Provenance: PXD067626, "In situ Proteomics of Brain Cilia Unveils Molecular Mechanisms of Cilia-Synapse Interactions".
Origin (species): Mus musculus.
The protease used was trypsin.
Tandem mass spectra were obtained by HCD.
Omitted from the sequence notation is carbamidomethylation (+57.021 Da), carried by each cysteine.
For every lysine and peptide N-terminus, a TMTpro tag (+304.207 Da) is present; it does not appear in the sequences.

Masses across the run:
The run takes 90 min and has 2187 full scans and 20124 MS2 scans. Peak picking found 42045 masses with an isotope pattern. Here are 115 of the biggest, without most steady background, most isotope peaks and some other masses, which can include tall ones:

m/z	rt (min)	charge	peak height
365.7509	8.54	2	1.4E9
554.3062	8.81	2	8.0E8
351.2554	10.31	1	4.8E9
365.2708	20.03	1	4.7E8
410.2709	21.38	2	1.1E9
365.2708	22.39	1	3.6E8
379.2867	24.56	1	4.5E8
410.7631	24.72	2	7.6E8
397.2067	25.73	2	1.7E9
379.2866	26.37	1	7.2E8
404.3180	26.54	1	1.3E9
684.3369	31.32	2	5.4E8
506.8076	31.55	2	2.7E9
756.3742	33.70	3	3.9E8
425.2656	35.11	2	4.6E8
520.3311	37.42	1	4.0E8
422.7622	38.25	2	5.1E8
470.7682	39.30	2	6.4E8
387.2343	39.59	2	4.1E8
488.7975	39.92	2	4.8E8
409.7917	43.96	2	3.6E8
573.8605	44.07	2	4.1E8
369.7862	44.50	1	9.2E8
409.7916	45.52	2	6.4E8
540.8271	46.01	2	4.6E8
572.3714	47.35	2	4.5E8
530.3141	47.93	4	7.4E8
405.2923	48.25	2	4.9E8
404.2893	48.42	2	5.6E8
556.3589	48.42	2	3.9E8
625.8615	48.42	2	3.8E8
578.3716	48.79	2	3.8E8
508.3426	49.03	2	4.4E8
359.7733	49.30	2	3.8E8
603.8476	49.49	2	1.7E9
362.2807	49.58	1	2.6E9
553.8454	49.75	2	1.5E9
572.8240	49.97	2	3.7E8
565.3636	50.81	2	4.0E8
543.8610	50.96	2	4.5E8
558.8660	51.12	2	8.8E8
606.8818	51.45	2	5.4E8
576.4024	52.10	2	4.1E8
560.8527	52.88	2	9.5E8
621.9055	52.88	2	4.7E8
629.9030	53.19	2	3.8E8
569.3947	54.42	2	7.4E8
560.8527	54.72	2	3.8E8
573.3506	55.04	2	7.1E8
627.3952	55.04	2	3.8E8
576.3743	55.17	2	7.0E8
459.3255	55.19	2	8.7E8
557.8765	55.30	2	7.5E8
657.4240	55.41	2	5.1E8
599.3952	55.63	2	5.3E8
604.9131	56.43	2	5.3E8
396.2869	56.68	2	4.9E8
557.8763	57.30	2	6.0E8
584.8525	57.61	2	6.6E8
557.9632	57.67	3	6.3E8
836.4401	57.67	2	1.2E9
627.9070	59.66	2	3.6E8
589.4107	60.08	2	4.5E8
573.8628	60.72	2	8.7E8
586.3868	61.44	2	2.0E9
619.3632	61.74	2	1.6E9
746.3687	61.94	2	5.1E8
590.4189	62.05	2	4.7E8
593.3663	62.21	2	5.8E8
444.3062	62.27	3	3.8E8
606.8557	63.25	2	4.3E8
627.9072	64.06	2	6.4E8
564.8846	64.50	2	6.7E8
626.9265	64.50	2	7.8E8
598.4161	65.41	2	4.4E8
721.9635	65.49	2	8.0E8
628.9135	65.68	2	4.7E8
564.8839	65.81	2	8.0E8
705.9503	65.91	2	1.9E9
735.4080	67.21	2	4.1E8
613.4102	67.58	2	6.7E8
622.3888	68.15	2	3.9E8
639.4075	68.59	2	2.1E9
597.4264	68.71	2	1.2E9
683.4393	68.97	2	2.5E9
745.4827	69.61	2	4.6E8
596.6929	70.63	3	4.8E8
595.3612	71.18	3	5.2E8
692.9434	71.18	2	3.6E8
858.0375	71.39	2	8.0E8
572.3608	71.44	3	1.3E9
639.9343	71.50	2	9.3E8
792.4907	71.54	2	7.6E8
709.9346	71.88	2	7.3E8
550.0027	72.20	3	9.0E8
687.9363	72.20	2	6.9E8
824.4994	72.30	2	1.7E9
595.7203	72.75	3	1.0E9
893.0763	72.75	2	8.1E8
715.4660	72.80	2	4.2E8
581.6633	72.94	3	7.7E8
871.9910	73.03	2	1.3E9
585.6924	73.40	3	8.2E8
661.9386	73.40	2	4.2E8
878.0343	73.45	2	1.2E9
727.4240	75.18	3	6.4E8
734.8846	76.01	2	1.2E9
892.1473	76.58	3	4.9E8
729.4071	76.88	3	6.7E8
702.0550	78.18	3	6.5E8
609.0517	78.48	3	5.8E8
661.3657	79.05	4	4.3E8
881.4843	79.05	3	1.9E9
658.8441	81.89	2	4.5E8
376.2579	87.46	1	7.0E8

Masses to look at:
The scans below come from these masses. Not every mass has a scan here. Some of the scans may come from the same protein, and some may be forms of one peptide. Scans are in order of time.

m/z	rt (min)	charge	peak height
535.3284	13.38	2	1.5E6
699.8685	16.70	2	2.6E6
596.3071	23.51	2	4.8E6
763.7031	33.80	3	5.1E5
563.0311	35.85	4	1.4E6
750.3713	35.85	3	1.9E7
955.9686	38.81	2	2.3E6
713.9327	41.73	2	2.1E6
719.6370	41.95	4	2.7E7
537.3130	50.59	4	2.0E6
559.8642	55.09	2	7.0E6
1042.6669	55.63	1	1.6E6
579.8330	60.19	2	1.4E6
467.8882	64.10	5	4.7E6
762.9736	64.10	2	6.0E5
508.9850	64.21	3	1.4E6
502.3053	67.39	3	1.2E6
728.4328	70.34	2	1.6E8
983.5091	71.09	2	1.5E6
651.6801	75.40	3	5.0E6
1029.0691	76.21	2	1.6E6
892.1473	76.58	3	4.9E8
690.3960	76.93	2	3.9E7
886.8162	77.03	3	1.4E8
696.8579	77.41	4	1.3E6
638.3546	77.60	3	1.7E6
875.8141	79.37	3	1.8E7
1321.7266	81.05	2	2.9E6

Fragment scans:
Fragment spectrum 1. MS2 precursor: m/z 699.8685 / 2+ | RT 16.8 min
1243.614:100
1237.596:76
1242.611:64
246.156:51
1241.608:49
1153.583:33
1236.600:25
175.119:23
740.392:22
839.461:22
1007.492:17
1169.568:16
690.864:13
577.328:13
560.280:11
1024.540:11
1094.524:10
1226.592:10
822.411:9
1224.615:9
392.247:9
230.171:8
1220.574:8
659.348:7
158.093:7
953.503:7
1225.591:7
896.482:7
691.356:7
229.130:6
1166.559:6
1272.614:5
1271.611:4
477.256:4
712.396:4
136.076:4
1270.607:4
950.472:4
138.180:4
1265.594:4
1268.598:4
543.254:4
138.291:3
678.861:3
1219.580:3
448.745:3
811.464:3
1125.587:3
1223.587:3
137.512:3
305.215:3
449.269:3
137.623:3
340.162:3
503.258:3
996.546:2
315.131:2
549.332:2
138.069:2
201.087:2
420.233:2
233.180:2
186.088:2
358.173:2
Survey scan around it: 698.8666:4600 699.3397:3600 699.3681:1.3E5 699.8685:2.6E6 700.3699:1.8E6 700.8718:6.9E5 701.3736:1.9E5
Matched peaks:
- imm Y, 136.08
- y1-NH3, 158.09
- y1, 175.12
- internal-GQ, 186.09
- internal-AE, 201.09
- y2-NH3, 229.13
- y2, 246.16
- cleaved tag, 305.22
- internal-GGAE, 315.13
- y3-NH3, 358.17
- b1, 392.25
- b2, 449.27
- y5, 503.26
- y6-NH3, 543.25
- a3, 549.33
- y6, 560.28
- b3, 577.33
- y7, 659.35
- parent-H2O++, 690.86
- parent-NH3++, 691.36
- a4, 712.40
- b4, 740.39
- a5, 811.46
- y8, 822.41
- b5, 839.46
- b6, 896.48
- y9, 950.47
- b7, 953.50
- a8, 996.55
- y10, 1007.49
- b8, 1024.54
- a9, 1125.59
- b9, 1153.58
- b10, 1224.62
Likeliest peptide: SGQYVGGAEAR 99%

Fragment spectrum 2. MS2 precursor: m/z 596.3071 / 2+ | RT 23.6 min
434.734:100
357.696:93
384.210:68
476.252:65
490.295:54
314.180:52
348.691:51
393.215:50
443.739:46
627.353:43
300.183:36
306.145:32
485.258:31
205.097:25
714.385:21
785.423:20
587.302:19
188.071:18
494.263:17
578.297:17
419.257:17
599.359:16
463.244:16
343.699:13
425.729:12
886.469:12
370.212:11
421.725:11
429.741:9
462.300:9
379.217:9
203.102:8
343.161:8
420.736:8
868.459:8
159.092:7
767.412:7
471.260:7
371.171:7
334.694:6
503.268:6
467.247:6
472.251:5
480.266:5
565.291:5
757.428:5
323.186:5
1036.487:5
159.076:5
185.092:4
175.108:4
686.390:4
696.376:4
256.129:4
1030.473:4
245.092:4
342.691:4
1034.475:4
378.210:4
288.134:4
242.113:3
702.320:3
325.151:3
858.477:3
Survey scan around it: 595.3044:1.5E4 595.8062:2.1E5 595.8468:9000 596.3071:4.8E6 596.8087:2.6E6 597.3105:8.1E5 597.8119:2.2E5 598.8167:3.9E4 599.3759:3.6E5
Matched peaks:
- internal-SA, 159.08
- imm W, 159.09
- internal-TT-CO, 175.11
- internal-TT-H2O, 185.09
- internal-TT, 203.10
- y1, 205.10
- y2-H2O, 288.13
- y2, 306.15
- b4-H2O++, 348.69
- b4++, 357.70
- b5-H2O++, 384.21
- b5++, 393.22
- b1, 419.26
- b6-H2O++, 434.73
- b6++, 443.74
- a2, 462.30
- b7-H2O++, 485.26
- b2, 490.30
- b7++, 494.26
- parent-H2O++, 587.30
- a3, 599.36
- b3, 627.35
- a4, 686.39
- b4-H2O, 696.38
- y6, 702.32
- b4, 714.39
- a5, 757.43
- b5-H2O, 767.41
- b5, 785.42
- a6, 858.48
- b6-H2O, 868.46
- b6, 886.47
Likeliest peptide: NAHSATTW 99%

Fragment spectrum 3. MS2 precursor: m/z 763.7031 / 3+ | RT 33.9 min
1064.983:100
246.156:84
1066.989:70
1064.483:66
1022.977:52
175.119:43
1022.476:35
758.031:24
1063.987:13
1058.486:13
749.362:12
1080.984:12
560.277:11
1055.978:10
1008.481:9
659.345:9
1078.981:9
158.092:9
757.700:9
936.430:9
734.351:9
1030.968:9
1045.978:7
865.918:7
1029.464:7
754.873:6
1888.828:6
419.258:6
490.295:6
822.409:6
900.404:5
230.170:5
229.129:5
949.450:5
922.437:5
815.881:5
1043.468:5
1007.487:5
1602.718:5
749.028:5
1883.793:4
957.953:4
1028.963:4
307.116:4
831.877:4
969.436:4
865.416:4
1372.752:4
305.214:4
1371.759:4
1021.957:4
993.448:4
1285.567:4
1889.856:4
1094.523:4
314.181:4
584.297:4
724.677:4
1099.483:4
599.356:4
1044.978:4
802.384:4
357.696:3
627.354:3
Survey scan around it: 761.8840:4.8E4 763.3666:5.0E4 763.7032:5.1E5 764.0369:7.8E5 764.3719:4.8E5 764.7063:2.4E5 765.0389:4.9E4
Matched peaks: -
Likeliest peptide: no confident match

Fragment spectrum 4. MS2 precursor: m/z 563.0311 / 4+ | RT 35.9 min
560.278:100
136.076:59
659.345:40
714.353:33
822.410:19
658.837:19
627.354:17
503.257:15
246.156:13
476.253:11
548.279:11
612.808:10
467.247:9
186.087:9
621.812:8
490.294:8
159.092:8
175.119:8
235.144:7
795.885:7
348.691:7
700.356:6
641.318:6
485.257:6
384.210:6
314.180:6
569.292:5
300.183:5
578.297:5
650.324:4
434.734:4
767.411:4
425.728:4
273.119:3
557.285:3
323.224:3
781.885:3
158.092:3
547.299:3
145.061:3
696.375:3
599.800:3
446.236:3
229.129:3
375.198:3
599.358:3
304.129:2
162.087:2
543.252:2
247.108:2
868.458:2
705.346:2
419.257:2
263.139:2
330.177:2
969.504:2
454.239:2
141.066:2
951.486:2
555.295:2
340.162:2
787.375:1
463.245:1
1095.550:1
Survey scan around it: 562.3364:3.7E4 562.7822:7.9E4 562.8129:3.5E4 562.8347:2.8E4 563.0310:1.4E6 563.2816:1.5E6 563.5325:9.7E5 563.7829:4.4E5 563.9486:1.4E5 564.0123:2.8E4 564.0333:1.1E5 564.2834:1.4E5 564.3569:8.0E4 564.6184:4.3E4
Compared with scan 1, this peptide measures about 850.37 Da heavier. The peaks in common include scan 1's y1, y2, y5, y6, y7 and y8.
Matched peaks:
- imm Y, 136.08
- internal-S[-18.0106]A, 141.07
- internal-SG, 145.06
- y1-NH3, 158.09
- imm W, 159.09
- y1, 175.12
- internal-GQ, 186.09
- y2-NH3, 229.13
- internal-YV-CO, 235.14
- y2, 246.16
- internal-YV, 263.14
- internal-SGQ, 273.12
- b3++, 314.18
- y7++, 330.18
- b4++, 348.69
- y3, 375.20
- b5++, 384.21
- b1, 419.26
- b6-H2O++, 425.73
- b6++, 434.73
- y4, 446.24
- b7-H2O++, 476.25
- b7++, 485.26
- b2, 490.29
- y5, 503.26
- y6-NH3, 543.25
- y6, 560.28
- b8-H2O++, 569.29
- b8++, 578.30
- a3, 599.36
- b9-H2O++, 612.81
- b9++, 621.81
- b3, 627.35
- b10-H2O++, 641.32
- b10++, 650.32
- y7, 659.35
- b4, 696.38
- b11-H2O++, 705.35
- b11++, 714.35
- b5, 767.41
- b12-NH3++, 787.38
- b12++, 795.89
- y8, 822.41
- b6, 868.46
- b7, 969.50
Likeliest peptide: NAHS[-18.0106]ATTWSGQYVGGAEAR 90%

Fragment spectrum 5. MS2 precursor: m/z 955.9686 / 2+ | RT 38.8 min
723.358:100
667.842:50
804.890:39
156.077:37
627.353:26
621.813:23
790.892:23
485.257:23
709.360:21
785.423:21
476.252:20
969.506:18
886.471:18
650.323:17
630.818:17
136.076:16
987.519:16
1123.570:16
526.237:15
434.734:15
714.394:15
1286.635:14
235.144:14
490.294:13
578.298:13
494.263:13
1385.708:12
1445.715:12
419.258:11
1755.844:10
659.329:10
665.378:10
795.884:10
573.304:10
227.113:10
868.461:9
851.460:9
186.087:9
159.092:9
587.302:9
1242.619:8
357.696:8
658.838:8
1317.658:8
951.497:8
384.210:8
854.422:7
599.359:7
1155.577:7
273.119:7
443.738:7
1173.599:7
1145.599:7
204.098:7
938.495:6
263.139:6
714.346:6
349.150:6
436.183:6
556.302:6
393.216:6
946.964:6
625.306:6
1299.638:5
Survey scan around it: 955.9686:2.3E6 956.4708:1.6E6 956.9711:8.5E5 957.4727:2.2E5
Against scan 2, this peptide measures about 719.32 Da heavier. The peaks in common include scan 2's b1, b2, b3, b5 and b6.
Matched peaks:
- imm Y, 136.08
- imm W, 159.09
- y3-H2O, 186.09
- y3, 204.10
- internal-YV-CO, 235.14
- internal-YV, 263.14
- internal-SGQ, 273.12
- internal-GQY, 349.15
- b1, 419.26
- internal-SGQY, 436.18
- b2, 490.29
- b8-H2O++, 578.30
- b8++, 587.30
- a3, 599.36
- b9-H2O++, 621.81
- b3, 627.35
- b9++, 630.82
- b10-H2O++, 650.32
- b10++, 659.33
- b11++, 723.36
- b5, 785.42
- b12-H2O++, 795.88
- b12++, 804.89
- b13++, 854.42
- b6-H2O, 868.46
- b6, 886.47
- parent-H2O++, 946.96
- b7-H2O, 969.51
- b7, 987.52
- a8, 1145.60
- b8-H2O, 1155.58
- b8, 1173.60
- b9-H2O, 1242.62
- b10-H2O, 1299.64
- b10, 1317.66
- b11, 1445.72
Likeliest peptide: NAHSATTWSGQYVGGA 99%

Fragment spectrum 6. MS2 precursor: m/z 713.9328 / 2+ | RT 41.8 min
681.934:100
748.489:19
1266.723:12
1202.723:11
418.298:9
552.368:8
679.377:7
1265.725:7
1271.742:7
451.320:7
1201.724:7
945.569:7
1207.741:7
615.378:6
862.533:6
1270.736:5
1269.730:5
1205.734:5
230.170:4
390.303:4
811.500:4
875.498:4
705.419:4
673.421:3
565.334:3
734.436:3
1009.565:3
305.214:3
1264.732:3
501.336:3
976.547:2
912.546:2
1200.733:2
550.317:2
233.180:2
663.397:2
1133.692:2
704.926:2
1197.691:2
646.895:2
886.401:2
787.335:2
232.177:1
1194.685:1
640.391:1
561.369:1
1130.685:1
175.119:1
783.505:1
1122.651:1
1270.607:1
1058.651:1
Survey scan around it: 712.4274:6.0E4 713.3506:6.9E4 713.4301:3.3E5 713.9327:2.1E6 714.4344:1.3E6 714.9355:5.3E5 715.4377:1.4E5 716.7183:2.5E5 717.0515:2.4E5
Matched peaks:
- cleaved tag, 305.21
- a1, 390.30
- b1, 418.30
- y1, 451.32
- b2-CH4SO, 501.34
- y2, 552.37
- b2, 565.33
- b3-CH4SO, 615.38
- b3, 679.38
- parent-CH4SO++, 681.93
- parent-H2O++, 704.93
- parent-NH3++, 705.42
- y4, 748.49
- b5-CH4SO, 811.50
- y5, 862.53
- b5, 875.50
- b6-CH4SO, 912.55
- y6-CH4SO, 945.57
- b6, 976.55
- y6, 1009.57
Likeliest peptide: LM[+15.9949]NPVTK 98%

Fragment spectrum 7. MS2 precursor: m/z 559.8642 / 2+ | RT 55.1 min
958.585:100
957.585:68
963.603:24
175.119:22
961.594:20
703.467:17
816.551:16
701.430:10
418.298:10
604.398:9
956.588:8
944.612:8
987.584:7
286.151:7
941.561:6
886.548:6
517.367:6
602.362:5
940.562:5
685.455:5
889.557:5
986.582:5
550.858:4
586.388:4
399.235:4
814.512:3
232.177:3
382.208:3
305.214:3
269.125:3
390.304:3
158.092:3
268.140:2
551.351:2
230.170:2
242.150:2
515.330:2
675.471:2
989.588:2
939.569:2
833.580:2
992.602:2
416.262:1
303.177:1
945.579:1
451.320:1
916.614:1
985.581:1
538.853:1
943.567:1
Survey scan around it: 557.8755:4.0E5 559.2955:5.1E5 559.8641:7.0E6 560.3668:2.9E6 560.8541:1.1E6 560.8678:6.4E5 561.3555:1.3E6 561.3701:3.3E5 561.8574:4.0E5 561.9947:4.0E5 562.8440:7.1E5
Matched peaks:
- y1-NH3, 158.09
- y1, 175.12
- y2-NH3, 286.15
- y2, 303.18
- cleaved tag, 305.21
- a1, 390.30
- y3-NH3, 399.24
- y3, 416.26
- b1, 418.30
- y4, 515.33
- b2, 517.37
- parent-H2O++, 550.86
- parent-NH3++, 551.35
- b3-H2O, 586.39
- y5, 602.36
- b3, 604.40
- a4, 675.47
- b4-H2O, 685.46
- y6, 701.43
- b4, 703.47
- b5, 816.55
- a6, 916.61
- b6, 944.61
Likeliest peptide: LVSVLQR 99%

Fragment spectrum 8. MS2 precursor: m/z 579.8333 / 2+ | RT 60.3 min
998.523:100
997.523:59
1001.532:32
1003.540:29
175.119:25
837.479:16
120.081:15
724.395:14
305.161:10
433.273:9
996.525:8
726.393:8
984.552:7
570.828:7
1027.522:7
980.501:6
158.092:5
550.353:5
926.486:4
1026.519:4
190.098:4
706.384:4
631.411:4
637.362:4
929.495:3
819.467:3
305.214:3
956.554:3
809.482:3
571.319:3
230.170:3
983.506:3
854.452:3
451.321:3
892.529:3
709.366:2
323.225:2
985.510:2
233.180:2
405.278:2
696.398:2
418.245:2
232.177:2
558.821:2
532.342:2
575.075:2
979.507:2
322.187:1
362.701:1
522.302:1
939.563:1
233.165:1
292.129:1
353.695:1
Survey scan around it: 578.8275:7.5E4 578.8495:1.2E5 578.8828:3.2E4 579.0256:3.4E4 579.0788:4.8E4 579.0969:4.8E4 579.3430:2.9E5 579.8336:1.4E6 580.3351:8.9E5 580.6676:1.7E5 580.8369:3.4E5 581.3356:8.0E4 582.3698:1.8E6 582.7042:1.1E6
Matched peaks:
- imm F, 120.08
- y1-NH3, 158.09
- y1, 175.12
- internal-FGS, 292.13
- y2-NH3, 305.16
- cleaved tag, 305.21
- y2, 322.19
- a1, 405.28
- y3-NH3, 418.25
- b1, 433.27
- y4, 522.30
- parent-H2O++, 570.83
- parent-NH3++, 571.32
- b3, 637.36
- a4, 696.40
- b4-H2O, 706.38
- y6-NH3, 709.37
- b4, 724.40
- y6, 726.39
- a5, 809.48
- b5-H2O, 819.47
- b5, 837.48
- a6, 956.55
- b6, 984.55
Likeliest peptide: QFGSLFR 90%; or QFGSIFR 5%

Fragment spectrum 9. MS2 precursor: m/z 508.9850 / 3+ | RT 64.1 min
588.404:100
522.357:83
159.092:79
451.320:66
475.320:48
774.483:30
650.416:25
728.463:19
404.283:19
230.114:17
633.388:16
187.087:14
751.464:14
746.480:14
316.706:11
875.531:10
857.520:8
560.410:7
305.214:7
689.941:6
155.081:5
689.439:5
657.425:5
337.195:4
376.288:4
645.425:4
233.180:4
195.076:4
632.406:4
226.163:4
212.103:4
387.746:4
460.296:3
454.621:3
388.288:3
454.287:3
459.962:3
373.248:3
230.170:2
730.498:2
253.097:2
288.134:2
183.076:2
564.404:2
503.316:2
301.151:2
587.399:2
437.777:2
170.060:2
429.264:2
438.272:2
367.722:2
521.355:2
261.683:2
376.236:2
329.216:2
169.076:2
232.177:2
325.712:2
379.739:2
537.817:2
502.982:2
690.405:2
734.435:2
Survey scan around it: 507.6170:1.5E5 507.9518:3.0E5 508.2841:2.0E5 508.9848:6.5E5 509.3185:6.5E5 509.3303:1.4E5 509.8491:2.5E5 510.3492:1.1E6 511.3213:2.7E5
Matched peaks:
- imm W, 159.09
- internal-TQ-H2O, 212.10
- y1++, 226.16
- internal-TQ, 230.11
- y2++, 261.68
- internal-WT, 288.13
- internal-TQA, 301.15
- cleaved tag, 305.21
- y3++, 325.71
- y4-NH3++, 367.72
- y4++, 376.24
- a1, 376.29
- b1, 404.28
- y1, 451.32
- b2, 475.32
- parent-H2O+++, 502.98
- parent-H2O+++ isotope, 503.32
- y2, 522.36
- a3, 560.41
- b3, 588.40
- y3-H2O, 632.41
- y3-NH3, 633.39
- y3, 650.42
- y4-NH3, 734.44
- y4, 751.46
- b4, 774.48
- b5-H2O, 857.52
- b5, 875.53
Likeliest peptide: VALWTQAK 99%

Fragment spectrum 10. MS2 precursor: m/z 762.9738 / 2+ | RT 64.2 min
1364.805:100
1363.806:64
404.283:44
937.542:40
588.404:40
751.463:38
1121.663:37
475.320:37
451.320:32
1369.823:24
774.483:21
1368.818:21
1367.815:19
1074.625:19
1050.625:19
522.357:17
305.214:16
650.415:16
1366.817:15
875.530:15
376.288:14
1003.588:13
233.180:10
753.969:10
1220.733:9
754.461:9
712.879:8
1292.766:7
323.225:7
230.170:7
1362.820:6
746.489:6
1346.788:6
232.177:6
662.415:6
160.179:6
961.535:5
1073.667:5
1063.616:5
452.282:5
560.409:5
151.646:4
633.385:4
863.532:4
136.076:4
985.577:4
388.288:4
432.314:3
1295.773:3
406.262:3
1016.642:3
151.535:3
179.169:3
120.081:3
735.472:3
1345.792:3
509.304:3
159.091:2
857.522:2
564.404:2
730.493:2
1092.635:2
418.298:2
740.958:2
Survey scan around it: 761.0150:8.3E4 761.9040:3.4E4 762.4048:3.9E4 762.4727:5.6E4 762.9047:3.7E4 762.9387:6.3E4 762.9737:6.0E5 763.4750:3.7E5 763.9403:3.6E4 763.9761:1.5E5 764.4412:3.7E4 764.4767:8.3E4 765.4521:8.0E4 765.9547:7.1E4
The same neutral mass as scan 9, at another charge and at about the same time. Shared peaks include that scan's b2, b3, b4, b5, y1, y2, y3 and y4.
Matched peaks:
- imm W, 159.09
- cleaved tag, 305.21
- a1, 376.29
- b1, 404.28
- y1, 451.32
- b2, 475.32
- y2, 522.36
- a3, 560.41
- b3, 588.40
- y3-NH3, 633.39
- y3, 650.42
- a4, 746.49
- y4, 751.46
- parent-H2O++, 753.97
- parent-NH3++, 754.46
- b4, 774.48
- b5-H2O, 857.52
- b5, 875.53
- y5, 937.54
- b6-H2O, 985.58
- b6, 1003.59
- y6, 1050.63
- b7, 1074.63
- y7, 1121.66
Likeliest peptide: VALWTQAK 99%

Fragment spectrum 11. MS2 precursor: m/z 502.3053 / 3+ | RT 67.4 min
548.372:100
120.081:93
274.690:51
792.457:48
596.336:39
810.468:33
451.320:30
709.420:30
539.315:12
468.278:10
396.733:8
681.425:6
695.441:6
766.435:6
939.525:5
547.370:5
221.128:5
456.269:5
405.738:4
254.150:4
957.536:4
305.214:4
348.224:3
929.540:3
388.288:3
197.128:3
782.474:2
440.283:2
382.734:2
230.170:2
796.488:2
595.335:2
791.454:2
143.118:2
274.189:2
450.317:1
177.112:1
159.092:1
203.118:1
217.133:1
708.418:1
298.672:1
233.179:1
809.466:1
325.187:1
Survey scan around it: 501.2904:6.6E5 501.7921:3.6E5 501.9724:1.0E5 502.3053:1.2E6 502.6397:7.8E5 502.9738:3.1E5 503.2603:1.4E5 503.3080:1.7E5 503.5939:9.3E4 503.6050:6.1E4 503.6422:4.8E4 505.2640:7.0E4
Matched peaks:
- imm F, 120.08
- y2++, 274.69
- cleaved tag, 305.21
- y3++, 348.22
- a1, 440.28
- y1, 451.32
- b1, 468.28
- b2, 539.32
- y2, 548.37
- b3, 596.34
- a4, 681.43
- y3, 695.44
- b4, 709.42
- a5, 782.47
- b5-H2O, 792.46
- y4, 796.49
- b5, 810.47
- a6, 929.54
- b6-H2O, 939.53
- b6, 957.54
Likeliest peptide: YAGLTFPK 99%

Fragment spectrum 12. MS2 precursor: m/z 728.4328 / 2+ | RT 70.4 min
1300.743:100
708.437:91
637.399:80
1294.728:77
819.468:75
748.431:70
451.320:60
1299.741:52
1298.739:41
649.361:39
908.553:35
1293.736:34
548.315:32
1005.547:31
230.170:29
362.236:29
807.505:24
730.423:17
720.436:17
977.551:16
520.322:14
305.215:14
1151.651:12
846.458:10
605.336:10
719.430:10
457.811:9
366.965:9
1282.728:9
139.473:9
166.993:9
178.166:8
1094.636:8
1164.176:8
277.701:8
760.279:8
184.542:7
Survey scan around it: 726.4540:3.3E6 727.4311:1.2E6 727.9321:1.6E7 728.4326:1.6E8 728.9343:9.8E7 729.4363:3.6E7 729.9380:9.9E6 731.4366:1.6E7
Matched peaks:
- cleaved tag, 305.22
- b1, 362.24
- y1, 451.32
- a2, 520.32
- b2, 548.32
- y2, 637.40
- b3, 649.36
- y3, 708.44
- parent-H2O++, 719.43
- a4, 720.44
- b4-H2O, 730.42
- b4, 748.43
- y4, 807.51
- b5, 819.47
- y5, 908.55
- a6, 977.55
- b6, 1005.55
- y6, 1094.64
Likeliest peptide: GWTVAWK 99%

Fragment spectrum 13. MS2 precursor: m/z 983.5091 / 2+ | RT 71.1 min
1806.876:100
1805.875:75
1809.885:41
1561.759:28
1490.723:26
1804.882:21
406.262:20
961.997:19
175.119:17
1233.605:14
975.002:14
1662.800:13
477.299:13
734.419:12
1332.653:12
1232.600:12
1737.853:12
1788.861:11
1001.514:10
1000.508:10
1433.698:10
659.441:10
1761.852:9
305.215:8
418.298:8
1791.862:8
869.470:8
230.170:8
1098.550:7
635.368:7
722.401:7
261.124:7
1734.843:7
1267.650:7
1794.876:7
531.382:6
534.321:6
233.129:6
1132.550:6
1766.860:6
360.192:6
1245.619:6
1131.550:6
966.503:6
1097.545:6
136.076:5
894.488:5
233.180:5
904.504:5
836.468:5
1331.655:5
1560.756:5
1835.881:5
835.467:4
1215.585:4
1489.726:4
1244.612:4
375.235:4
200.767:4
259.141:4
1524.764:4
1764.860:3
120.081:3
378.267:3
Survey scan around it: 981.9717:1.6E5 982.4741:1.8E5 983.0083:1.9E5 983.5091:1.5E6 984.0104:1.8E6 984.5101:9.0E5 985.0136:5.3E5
Matched peaks:
- imm F, 120.08
- imm Y, 136.08
- y1, 175.12
- y2-NH3, 259.14
- cleaved tag, 305.22
- internal-PYV, 360.19
- y3, 375.24
- a1, 378.27
- b1, 406.26
- b2, 477.30
- b3, 534.32
- b4, 635.37
- b5, 722.40
- y6, 734.42
- y7, 835.47
- y7 isotope, 836.47
- b6, 869.47
- y8, 966.50
- parent-NH3++, 975.00
- b7, 1000.51
- b7 isotope, 1001.51
- y9, 1097.55
- y9 isotope, 1098.55
- b8, 1131.55
- b8 isotope, 1132.55
- b9, 1232.60
- b9 isotope, 1233.61
- y10, 1244.61
- y10 isotope, 1245.62
- y11, 1331.66
- y13, 1489.73
- y14, 1560.76
Likeliest peptide: TAGTSFMMTPYVVTR 99%

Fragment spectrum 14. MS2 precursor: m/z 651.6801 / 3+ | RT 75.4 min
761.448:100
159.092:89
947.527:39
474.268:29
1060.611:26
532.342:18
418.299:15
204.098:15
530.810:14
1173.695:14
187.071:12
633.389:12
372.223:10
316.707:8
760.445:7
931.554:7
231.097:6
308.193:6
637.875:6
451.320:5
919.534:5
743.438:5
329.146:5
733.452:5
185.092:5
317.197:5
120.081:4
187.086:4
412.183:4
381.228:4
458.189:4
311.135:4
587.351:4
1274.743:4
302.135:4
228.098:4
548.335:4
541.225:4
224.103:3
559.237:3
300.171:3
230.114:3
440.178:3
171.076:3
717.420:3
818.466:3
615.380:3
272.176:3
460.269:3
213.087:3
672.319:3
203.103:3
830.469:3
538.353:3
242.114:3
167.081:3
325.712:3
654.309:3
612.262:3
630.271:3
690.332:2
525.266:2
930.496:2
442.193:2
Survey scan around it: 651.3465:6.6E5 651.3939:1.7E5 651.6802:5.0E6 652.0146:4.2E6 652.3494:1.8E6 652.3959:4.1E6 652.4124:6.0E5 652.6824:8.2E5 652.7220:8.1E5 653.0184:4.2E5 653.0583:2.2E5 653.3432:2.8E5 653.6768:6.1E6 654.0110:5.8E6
Matched peaks:
- imm W, 159.09
- internal-TT-H2O, 185.09
- y2-NH3, 187.07
- internal-TT, 203.10
- y2, 204.10
- internal-TE-H2O, 213.09
- internal-TQ, 230.11
- internal-TE, 231.10
- internal-WL-CO, 272.18
- internal-WL, 300.17
- internal-TEA, 302.14
- b1, 418.30
- b2, 532.34
- b3-H2O, 615.38
- b3, 633.39
- a4, 733.45
- b4-H2O, 743.44
- b4, 761.45
- a5, 919.53
- b5-NH3, 930.50
- b5, 947.53
- b6, 1060.61
- b7, 1173.70
- b8, 1274.74
Likeliest peptide: INTQWLLTSGTTEAN 99%

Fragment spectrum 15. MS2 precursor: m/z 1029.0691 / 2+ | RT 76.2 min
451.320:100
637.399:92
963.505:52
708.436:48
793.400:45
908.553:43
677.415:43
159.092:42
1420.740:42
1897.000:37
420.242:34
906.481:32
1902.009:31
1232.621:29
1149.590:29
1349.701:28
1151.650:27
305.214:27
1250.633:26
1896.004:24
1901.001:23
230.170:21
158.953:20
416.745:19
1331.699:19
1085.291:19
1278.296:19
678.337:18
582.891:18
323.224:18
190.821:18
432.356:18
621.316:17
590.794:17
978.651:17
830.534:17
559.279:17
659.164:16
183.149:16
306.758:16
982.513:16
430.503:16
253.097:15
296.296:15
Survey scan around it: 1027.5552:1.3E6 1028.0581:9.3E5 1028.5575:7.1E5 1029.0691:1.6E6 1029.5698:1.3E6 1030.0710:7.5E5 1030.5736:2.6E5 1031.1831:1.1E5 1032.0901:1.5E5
Against scan 12, this peptide measures about 601.27 Da heavier. The peaks in common include scan 12's y1, y2, y3 and y5. Shifted by that mass: that scan's b1 to 963.51 (b8 here), b2 to 1149.59 (b9 here), b3 to 1250.63 (b10 here), b4 to 1349.70 (b11 here), b5 to 1420.74 (b12 here).
Matched peaks:
- imm W, 159.09
- cleaved tag, 305.21
- b1, 420.24
- y1, 451.32
- b4, 621.32
- y2, 637.40
- y3, 708.44
- b6, 793.40
- b7, 906.48
- y5, 908.55
- b8, 963.51
- b9, 1149.59
- y7, 1151.65
- b10-H2O, 1232.62
- b10, 1250.63
- b11-H2O, 1331.70
- b11, 1349.70
- b12, 1420.74
Likeliest peptide: DGSGTALGWTVAWK 99%

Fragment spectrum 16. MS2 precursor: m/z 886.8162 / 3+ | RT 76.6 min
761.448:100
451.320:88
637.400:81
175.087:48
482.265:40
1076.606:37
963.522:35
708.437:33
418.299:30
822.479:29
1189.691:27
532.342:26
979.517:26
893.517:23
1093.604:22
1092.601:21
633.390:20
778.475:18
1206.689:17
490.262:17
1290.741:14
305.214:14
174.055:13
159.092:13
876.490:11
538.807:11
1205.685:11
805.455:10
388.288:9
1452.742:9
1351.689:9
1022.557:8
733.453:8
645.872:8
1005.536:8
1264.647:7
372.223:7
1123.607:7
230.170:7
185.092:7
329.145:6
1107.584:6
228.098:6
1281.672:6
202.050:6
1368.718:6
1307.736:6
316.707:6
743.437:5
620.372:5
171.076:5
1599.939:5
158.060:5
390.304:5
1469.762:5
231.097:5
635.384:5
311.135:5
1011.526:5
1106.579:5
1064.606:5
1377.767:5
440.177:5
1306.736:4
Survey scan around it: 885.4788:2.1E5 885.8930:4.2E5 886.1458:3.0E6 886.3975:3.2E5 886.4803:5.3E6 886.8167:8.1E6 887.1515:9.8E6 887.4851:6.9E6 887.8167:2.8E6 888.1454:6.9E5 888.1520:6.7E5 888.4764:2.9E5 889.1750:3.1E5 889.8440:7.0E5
Compared with scan 14, this peptide measures about 705.41 Da heavier. The peaks in common include that scan's b1, b2, b3 and b4.
Matched peaks:
- imm W, 159.09
- internal-TE, 231.10
- cleaved tag, 305.21
- a1, 390.30
- b1, 418.30
- y1, 451.32
- b2, 532.34
- y2-NH3, 620.37
- b3, 633.39
- y2, 637.40
- y3, 708.44
- a4, 733.45
- b4-H2O, 743.44
- b4, 761.45
- y4-NH3, 805.46
- y4, 822.48
- y5-NH3, 876.49
- y5, 893.52
- b5, 963.52
- y6-NH3, 1005.54
- y6, 1022.56
- b6, 1076.61
- y7-NH3, 1106.58
- y7-NH3 isotope, 1107.58
- y7, 1123.61
- b7, 1189.69
- y9-NH3, 1264.65
- y9, 1281.67
- b8, 1290.74
- y10-NH3, 1351.69
- y10, 1368.72
- b9, 1377.77
- y11-NH3, 1452.74
- y11, 1469.76
Likeliest peptide: INTQW[+15.9949]LLTSGTTEANAWK 90%

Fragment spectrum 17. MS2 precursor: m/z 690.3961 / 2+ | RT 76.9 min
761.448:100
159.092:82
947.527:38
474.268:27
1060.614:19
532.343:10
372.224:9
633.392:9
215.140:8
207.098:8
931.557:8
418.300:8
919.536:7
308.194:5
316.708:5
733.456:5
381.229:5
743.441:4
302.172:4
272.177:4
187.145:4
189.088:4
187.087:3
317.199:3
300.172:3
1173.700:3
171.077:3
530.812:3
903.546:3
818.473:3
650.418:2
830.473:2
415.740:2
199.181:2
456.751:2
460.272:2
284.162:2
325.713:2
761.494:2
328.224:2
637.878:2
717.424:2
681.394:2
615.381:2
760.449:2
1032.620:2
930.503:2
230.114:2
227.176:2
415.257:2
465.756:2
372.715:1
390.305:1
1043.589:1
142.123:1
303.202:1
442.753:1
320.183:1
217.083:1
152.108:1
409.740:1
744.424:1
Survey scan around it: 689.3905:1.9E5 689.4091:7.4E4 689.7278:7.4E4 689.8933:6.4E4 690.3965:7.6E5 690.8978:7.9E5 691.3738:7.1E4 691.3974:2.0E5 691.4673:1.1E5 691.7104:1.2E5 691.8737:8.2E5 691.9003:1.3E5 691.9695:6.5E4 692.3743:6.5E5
Relative to scan 14, the neutral mass is about 573.24 Da lighter. Shared peaks include scan 14's b1, b2, b3, b4, b5, b6 and b7.
Matched peaks:
- imm W, 159.09
- internal-LT-CO, 187.15
- y2-H2O, 189.09
- internal-LL-CO, 199.18
- y2, 207.10
- internal-LT, 215.14
- internal-LL, 227.18
- internal-TQ, 230.11
- internal-WL-CO, 272.18
- internal-WL, 300.17
- y3-H2O, 302.17
- y3, 320.18
- internal-LLT, 328.22
- a1, 390.31
- y4-H2O, 415.26
- b1, 418.30
- b2, 532.34
- b3-H2O, 615.38
- b3, 633.39
- parent-H2O++, 681.39
- a4, 733.46
- b4-H2O, 743.44
- b4-NH3, 744.42
- b4, 761.45
- a5, 919.54
- b5-NH3, 930.50
- b5, 947.53
- a6, 1032.62
- b6-NH3, 1043.59
- b6, 1060.61
- b7, 1173.70
Likeliest peptide: INTQWLLTS 99%

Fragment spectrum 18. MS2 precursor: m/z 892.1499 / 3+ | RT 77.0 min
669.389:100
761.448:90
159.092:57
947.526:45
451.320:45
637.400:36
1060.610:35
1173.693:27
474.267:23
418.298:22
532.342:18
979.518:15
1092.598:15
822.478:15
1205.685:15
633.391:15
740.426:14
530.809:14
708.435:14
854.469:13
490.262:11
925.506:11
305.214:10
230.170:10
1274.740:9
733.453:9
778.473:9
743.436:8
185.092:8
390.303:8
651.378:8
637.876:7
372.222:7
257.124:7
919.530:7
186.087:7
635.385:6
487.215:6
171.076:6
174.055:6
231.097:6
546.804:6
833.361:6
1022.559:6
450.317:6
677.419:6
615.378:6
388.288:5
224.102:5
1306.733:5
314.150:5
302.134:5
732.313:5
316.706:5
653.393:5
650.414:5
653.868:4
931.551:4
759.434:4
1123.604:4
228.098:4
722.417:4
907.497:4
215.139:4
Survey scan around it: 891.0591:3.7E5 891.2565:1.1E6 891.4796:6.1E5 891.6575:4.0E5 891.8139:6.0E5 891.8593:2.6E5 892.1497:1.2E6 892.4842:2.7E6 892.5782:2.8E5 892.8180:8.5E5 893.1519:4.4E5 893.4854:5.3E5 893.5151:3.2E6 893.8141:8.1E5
Compared with scan 16, the neutral mass is about 16.00 Da heavier. Recurring here: that scan's b1, b2, b3, b4 and y1.
Matched peaks:
- imm W, 159.09
- internal-AN, 186.09
- internal-LT, 215.14
- internal-TE, 231.10
- internal-ANA, 257.12
- internal-TEA, 302.13
- cleaved tag, 305.21
- a1, 390.30
- b1, 418.30
- y1, 451.32
- b2, 532.34
- b3-H2O, 615.38
- b3, 633.39
- y2-H2O, 651.38
- y2, 669.39
- y3-H2O, 722.42
- a4, 733.45
- y3, 740.43
- b4-H2O, 743.44
- b4, 761.45
- y4, 854.47
- a5, 919.53
- y5, 925.51
- b5, 947.53
- b6, 1060.61
- b7, 1173.69
- b8, 1274.74
Likeliest peptide: INTQWLLTSGTTEANAW[+31.9898]K 80%

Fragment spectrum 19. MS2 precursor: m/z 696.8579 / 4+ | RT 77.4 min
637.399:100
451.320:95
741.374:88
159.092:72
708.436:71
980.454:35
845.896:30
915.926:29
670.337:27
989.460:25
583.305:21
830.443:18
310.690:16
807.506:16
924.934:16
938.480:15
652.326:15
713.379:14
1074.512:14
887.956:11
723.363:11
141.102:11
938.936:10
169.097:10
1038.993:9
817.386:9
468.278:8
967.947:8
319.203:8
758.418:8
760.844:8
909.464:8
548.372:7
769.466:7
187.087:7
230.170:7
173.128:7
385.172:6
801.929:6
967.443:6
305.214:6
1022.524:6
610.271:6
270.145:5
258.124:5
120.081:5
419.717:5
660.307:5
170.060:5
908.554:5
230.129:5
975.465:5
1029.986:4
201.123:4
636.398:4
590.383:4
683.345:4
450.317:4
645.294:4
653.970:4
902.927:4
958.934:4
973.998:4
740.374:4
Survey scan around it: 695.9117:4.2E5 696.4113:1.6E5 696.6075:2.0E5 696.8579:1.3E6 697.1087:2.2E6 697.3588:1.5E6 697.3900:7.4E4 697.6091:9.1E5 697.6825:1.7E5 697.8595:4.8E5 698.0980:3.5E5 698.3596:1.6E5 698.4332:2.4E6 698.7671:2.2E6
Matched peaks: -
Likeliest peptide: unidentified

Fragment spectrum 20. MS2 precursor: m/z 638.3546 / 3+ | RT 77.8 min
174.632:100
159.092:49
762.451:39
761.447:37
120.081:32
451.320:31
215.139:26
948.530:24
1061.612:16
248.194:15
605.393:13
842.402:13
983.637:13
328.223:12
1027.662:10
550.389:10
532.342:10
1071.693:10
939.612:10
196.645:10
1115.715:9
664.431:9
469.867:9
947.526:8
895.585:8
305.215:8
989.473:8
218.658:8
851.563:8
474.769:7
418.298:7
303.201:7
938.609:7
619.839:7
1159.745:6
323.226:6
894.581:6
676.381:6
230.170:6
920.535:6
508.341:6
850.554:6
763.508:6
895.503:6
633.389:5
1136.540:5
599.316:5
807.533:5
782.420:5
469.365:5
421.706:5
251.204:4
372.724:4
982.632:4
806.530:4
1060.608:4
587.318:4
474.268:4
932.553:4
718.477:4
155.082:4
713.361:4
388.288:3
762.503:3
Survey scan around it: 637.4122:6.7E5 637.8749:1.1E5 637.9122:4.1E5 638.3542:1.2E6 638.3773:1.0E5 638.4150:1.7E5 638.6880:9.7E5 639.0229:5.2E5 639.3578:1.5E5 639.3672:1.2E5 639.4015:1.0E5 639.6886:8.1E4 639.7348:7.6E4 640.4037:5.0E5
Matched peaks:
- imm F, 120.08
- cleaved tag, 305.22
- y1, 451.32
- y2, 550.39
- b2, 599.32
- y3, 664.43
- b3, 713.36
- b4, 842.40
- b5, 989.47
- b6, 1136.54
Likeliest peptide: FM[+15.9949]NEFFLNVK 99%

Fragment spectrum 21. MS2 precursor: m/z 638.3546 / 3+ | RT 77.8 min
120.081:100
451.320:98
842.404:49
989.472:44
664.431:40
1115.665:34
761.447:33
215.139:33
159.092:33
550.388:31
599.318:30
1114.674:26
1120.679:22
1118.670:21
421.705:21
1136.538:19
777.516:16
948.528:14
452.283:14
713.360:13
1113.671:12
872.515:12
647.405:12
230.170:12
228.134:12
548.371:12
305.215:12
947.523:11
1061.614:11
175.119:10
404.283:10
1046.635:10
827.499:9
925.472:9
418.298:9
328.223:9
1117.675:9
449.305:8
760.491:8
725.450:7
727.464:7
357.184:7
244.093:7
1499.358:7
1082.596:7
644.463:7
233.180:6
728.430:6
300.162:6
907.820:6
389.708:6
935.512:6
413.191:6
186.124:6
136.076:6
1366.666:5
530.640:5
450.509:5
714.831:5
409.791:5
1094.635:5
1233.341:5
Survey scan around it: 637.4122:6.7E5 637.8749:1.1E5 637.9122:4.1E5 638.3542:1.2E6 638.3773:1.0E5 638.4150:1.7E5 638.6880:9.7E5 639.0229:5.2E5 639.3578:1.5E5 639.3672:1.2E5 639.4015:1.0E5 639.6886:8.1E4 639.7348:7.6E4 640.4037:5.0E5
The same precursor as scan 20 and at about the same time. The peaks in common include that scan's b2, b3, b4, b5, b6, y1, y2 and y3.
Matched peaks:
- imm F, 120.08
- internal-LN, 228.13
- internal-NE, 244.09
- cleaved tag, 305.22
- y1, 451.32
- b1, 452.28
- y2, 550.39
- b2, 599.32
- y3-NH3, 647.41
- y3, 664.43
- b3, 713.36
- y4-NH3, 760.49
- y4, 777.52
- b4, 842.40
- b5-CH4SO, 925.47
- b5, 989.47
- b6, 1136.54
Likeliest peptide: FM[+15.9949]NEFFLNVK 99%

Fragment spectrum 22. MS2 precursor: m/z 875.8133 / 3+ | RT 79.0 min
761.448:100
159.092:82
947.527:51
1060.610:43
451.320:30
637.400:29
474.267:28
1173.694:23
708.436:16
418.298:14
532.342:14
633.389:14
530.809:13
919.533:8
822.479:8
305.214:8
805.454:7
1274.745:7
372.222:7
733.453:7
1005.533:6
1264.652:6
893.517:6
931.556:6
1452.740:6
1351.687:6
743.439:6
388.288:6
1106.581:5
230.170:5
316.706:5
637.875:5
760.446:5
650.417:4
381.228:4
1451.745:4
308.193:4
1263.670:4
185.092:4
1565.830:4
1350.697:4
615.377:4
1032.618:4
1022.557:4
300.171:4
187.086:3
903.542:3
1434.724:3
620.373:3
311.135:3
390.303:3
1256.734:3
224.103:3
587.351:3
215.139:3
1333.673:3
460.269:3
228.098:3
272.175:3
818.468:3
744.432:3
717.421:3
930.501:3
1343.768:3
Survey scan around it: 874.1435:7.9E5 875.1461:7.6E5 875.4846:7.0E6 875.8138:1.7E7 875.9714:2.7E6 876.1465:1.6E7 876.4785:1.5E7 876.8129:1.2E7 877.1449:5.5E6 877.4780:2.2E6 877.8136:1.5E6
Matched peaks: -
Likeliest peptide: not identified

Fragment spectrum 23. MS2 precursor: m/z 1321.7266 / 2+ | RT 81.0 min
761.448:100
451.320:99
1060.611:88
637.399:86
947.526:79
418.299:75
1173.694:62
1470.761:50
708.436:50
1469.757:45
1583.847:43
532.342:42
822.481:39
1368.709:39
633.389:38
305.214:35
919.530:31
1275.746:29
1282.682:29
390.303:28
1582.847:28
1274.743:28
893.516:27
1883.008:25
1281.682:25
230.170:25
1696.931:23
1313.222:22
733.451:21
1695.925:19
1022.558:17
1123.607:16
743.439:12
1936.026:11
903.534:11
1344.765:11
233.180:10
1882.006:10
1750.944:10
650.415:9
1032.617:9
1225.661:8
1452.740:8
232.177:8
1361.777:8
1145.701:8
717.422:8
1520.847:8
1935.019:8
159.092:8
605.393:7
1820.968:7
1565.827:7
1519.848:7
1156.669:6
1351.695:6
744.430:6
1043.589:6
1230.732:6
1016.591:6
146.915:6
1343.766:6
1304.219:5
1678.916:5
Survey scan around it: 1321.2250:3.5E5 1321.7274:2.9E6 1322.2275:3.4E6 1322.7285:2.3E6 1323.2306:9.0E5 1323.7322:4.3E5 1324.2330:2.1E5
Relative to scan 16, the neutral mass is about 15.99 Da lighter. Shared peaks include scan 16's y3, y4, y5, y6, y7, y9, y10 and y11. Shifted by that mass: that scan's b5 to 947.53, b6 to 1060.61, b7 to 1173.69, b8 to 1274.74, b9 to 1361.78.
Matched peaks:
- imm W, 159.09
- cleaved tag, 305.21
- a1, 390.30
- b1, 418.30
- y1, 451.32
- b2, 532.34
- a3, 605.39
- b3, 633.39
- y2, 637.40
- y3, 708.44
- a4, 733.45
- b4-H2O, 743.44
- b4, 761.45
- y4, 822.48
- y5, 893.52
- a5, 919.53
- b5, 947.53
- y6, 1022.56
- a6, 1032.62
- b6-NH3, 1043.59
- b6, 1060.61
- y7, 1123.61
- a7, 1145.70
- b7-NH3, 1156.67
- b7, 1173.69
- b8, 1274.74
- b8 isotope, 1275.75
- y9, 1281.68
- y9 isotope, 1282.68
- parent-NH3++, 1313.22
- b9-H2O, 1343.77
- b9, 1361.78
- y10, 1368.71
- y11-NH3, 1452.74
- y11, 1469.76
- y11 isotope, 1470.76
- b11, 1519.85
- b11 isotope, 1520.85
- y12-NH3, 1565.83
- y12, 1582.85
- y12 isotope, 1583.85
- y13, 1695.93
- y13 isotope, 1696.93
- b14, 1820.97
- y14, 1882.01
- b15, 1935.02
- b15 isotope, 1936.03
Likeliest peptide: INTQWLLTSGTTEANAWK 99%

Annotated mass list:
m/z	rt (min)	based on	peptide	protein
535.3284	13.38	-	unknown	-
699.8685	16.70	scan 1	SGQYVGGAEAR	Streptavidin (P22629) of Streptomyces avidinii, a contaminant
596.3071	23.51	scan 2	NAHSATTW	Streptavidin (P22629) of Streptomyces avidinii, a contaminant
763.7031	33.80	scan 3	unknown	-
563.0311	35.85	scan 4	NAHS[-18.0106]ATTWSGQYVGGAEAR	Streptavidin (P22629) of Streptomyces avidinii, a contaminant
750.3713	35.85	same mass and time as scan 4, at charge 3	NAHS[-18.0106]ATTWSGQYVGGAEAR	Streptavidin (P22629) of Streptomyces avidinii, a contaminant
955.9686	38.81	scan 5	NAHSATTWSGQYVGGA	Streptavidin (P22629) of Streptomyces avidinii, a contaminant
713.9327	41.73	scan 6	LM[+15.9949]NPVTK	Slc17a7
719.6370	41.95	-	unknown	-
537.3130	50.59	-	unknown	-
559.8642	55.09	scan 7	LVSVLQR	Epg5
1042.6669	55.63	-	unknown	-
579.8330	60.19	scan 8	QFGSLFR	Nt5dc3
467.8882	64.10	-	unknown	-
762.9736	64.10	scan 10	VALWTQAK	Epg5
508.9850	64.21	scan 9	VALWTQAK	Epg5
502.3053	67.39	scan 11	YAGLTFPK	Mapk10
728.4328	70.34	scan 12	GWTVAWK	Streptavidin (P22629) of Streptomyces avidinii, a contaminant
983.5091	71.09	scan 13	TAGTSFMMTPYVVTR	Mapk10 (or a close relative)
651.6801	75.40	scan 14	INTQWLLTSGTTEAN	Streptavidin (P22629) of Streptomyces avidinii, a contaminant
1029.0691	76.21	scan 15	DGSGTALGWTVAWK	Streptavidin (P22629) of Streptomyces avidinii, a contaminant
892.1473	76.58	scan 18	INTQWLLTSGTTEANAW[+31.9898]K (uncertain)	Streptavidin (P22629) of Streptomyces avidinii, a contaminant, if the peptide is right
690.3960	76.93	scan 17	INTQWLLTS	Streptavidin (P22629) of Streptomyces avidinii, a contaminant
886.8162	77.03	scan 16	INTQW[+15.9949]LLTSGTTEANAWK	Streptavidin (P22629) of Streptomyces avidinii, a contaminant
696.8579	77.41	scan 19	unknown	-
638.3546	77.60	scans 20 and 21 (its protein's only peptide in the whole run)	FM[+15.9949]NEFFLNVK	Cars1 (rests on one peptide)
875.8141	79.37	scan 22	unknown	-
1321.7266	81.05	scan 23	INTQWLLTSGTTEANAWK	Streptavidin (P22629) of Streptomyces avidinii, a contaminant

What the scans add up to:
- Scans 1, 2, 4, 5, 12, 14, 15, 16, 17 and 23: 9 peptides of Streptavidin (P22629, Streptomyces avidinii), a common contaminant. These scans cover residues 91-104 and 109-145 of its 183 residues. Scan 18 may belong here too.
- Scans 7, 9 and 10: 2 peptides of Ectopic P granules protein 5 homolog (Epg5, Q80TA9). These scans cover residues 458-464 and 1456-1463 of its 2572 residues.
- Scans 11 and 13: 2 peptides of Mitogen-activated protein kinase 10 (Mapk10, Q61831). These scans cover residues 213-227 and 304-311 of its 464 residues. 1 of the peptides could also come from a close relative.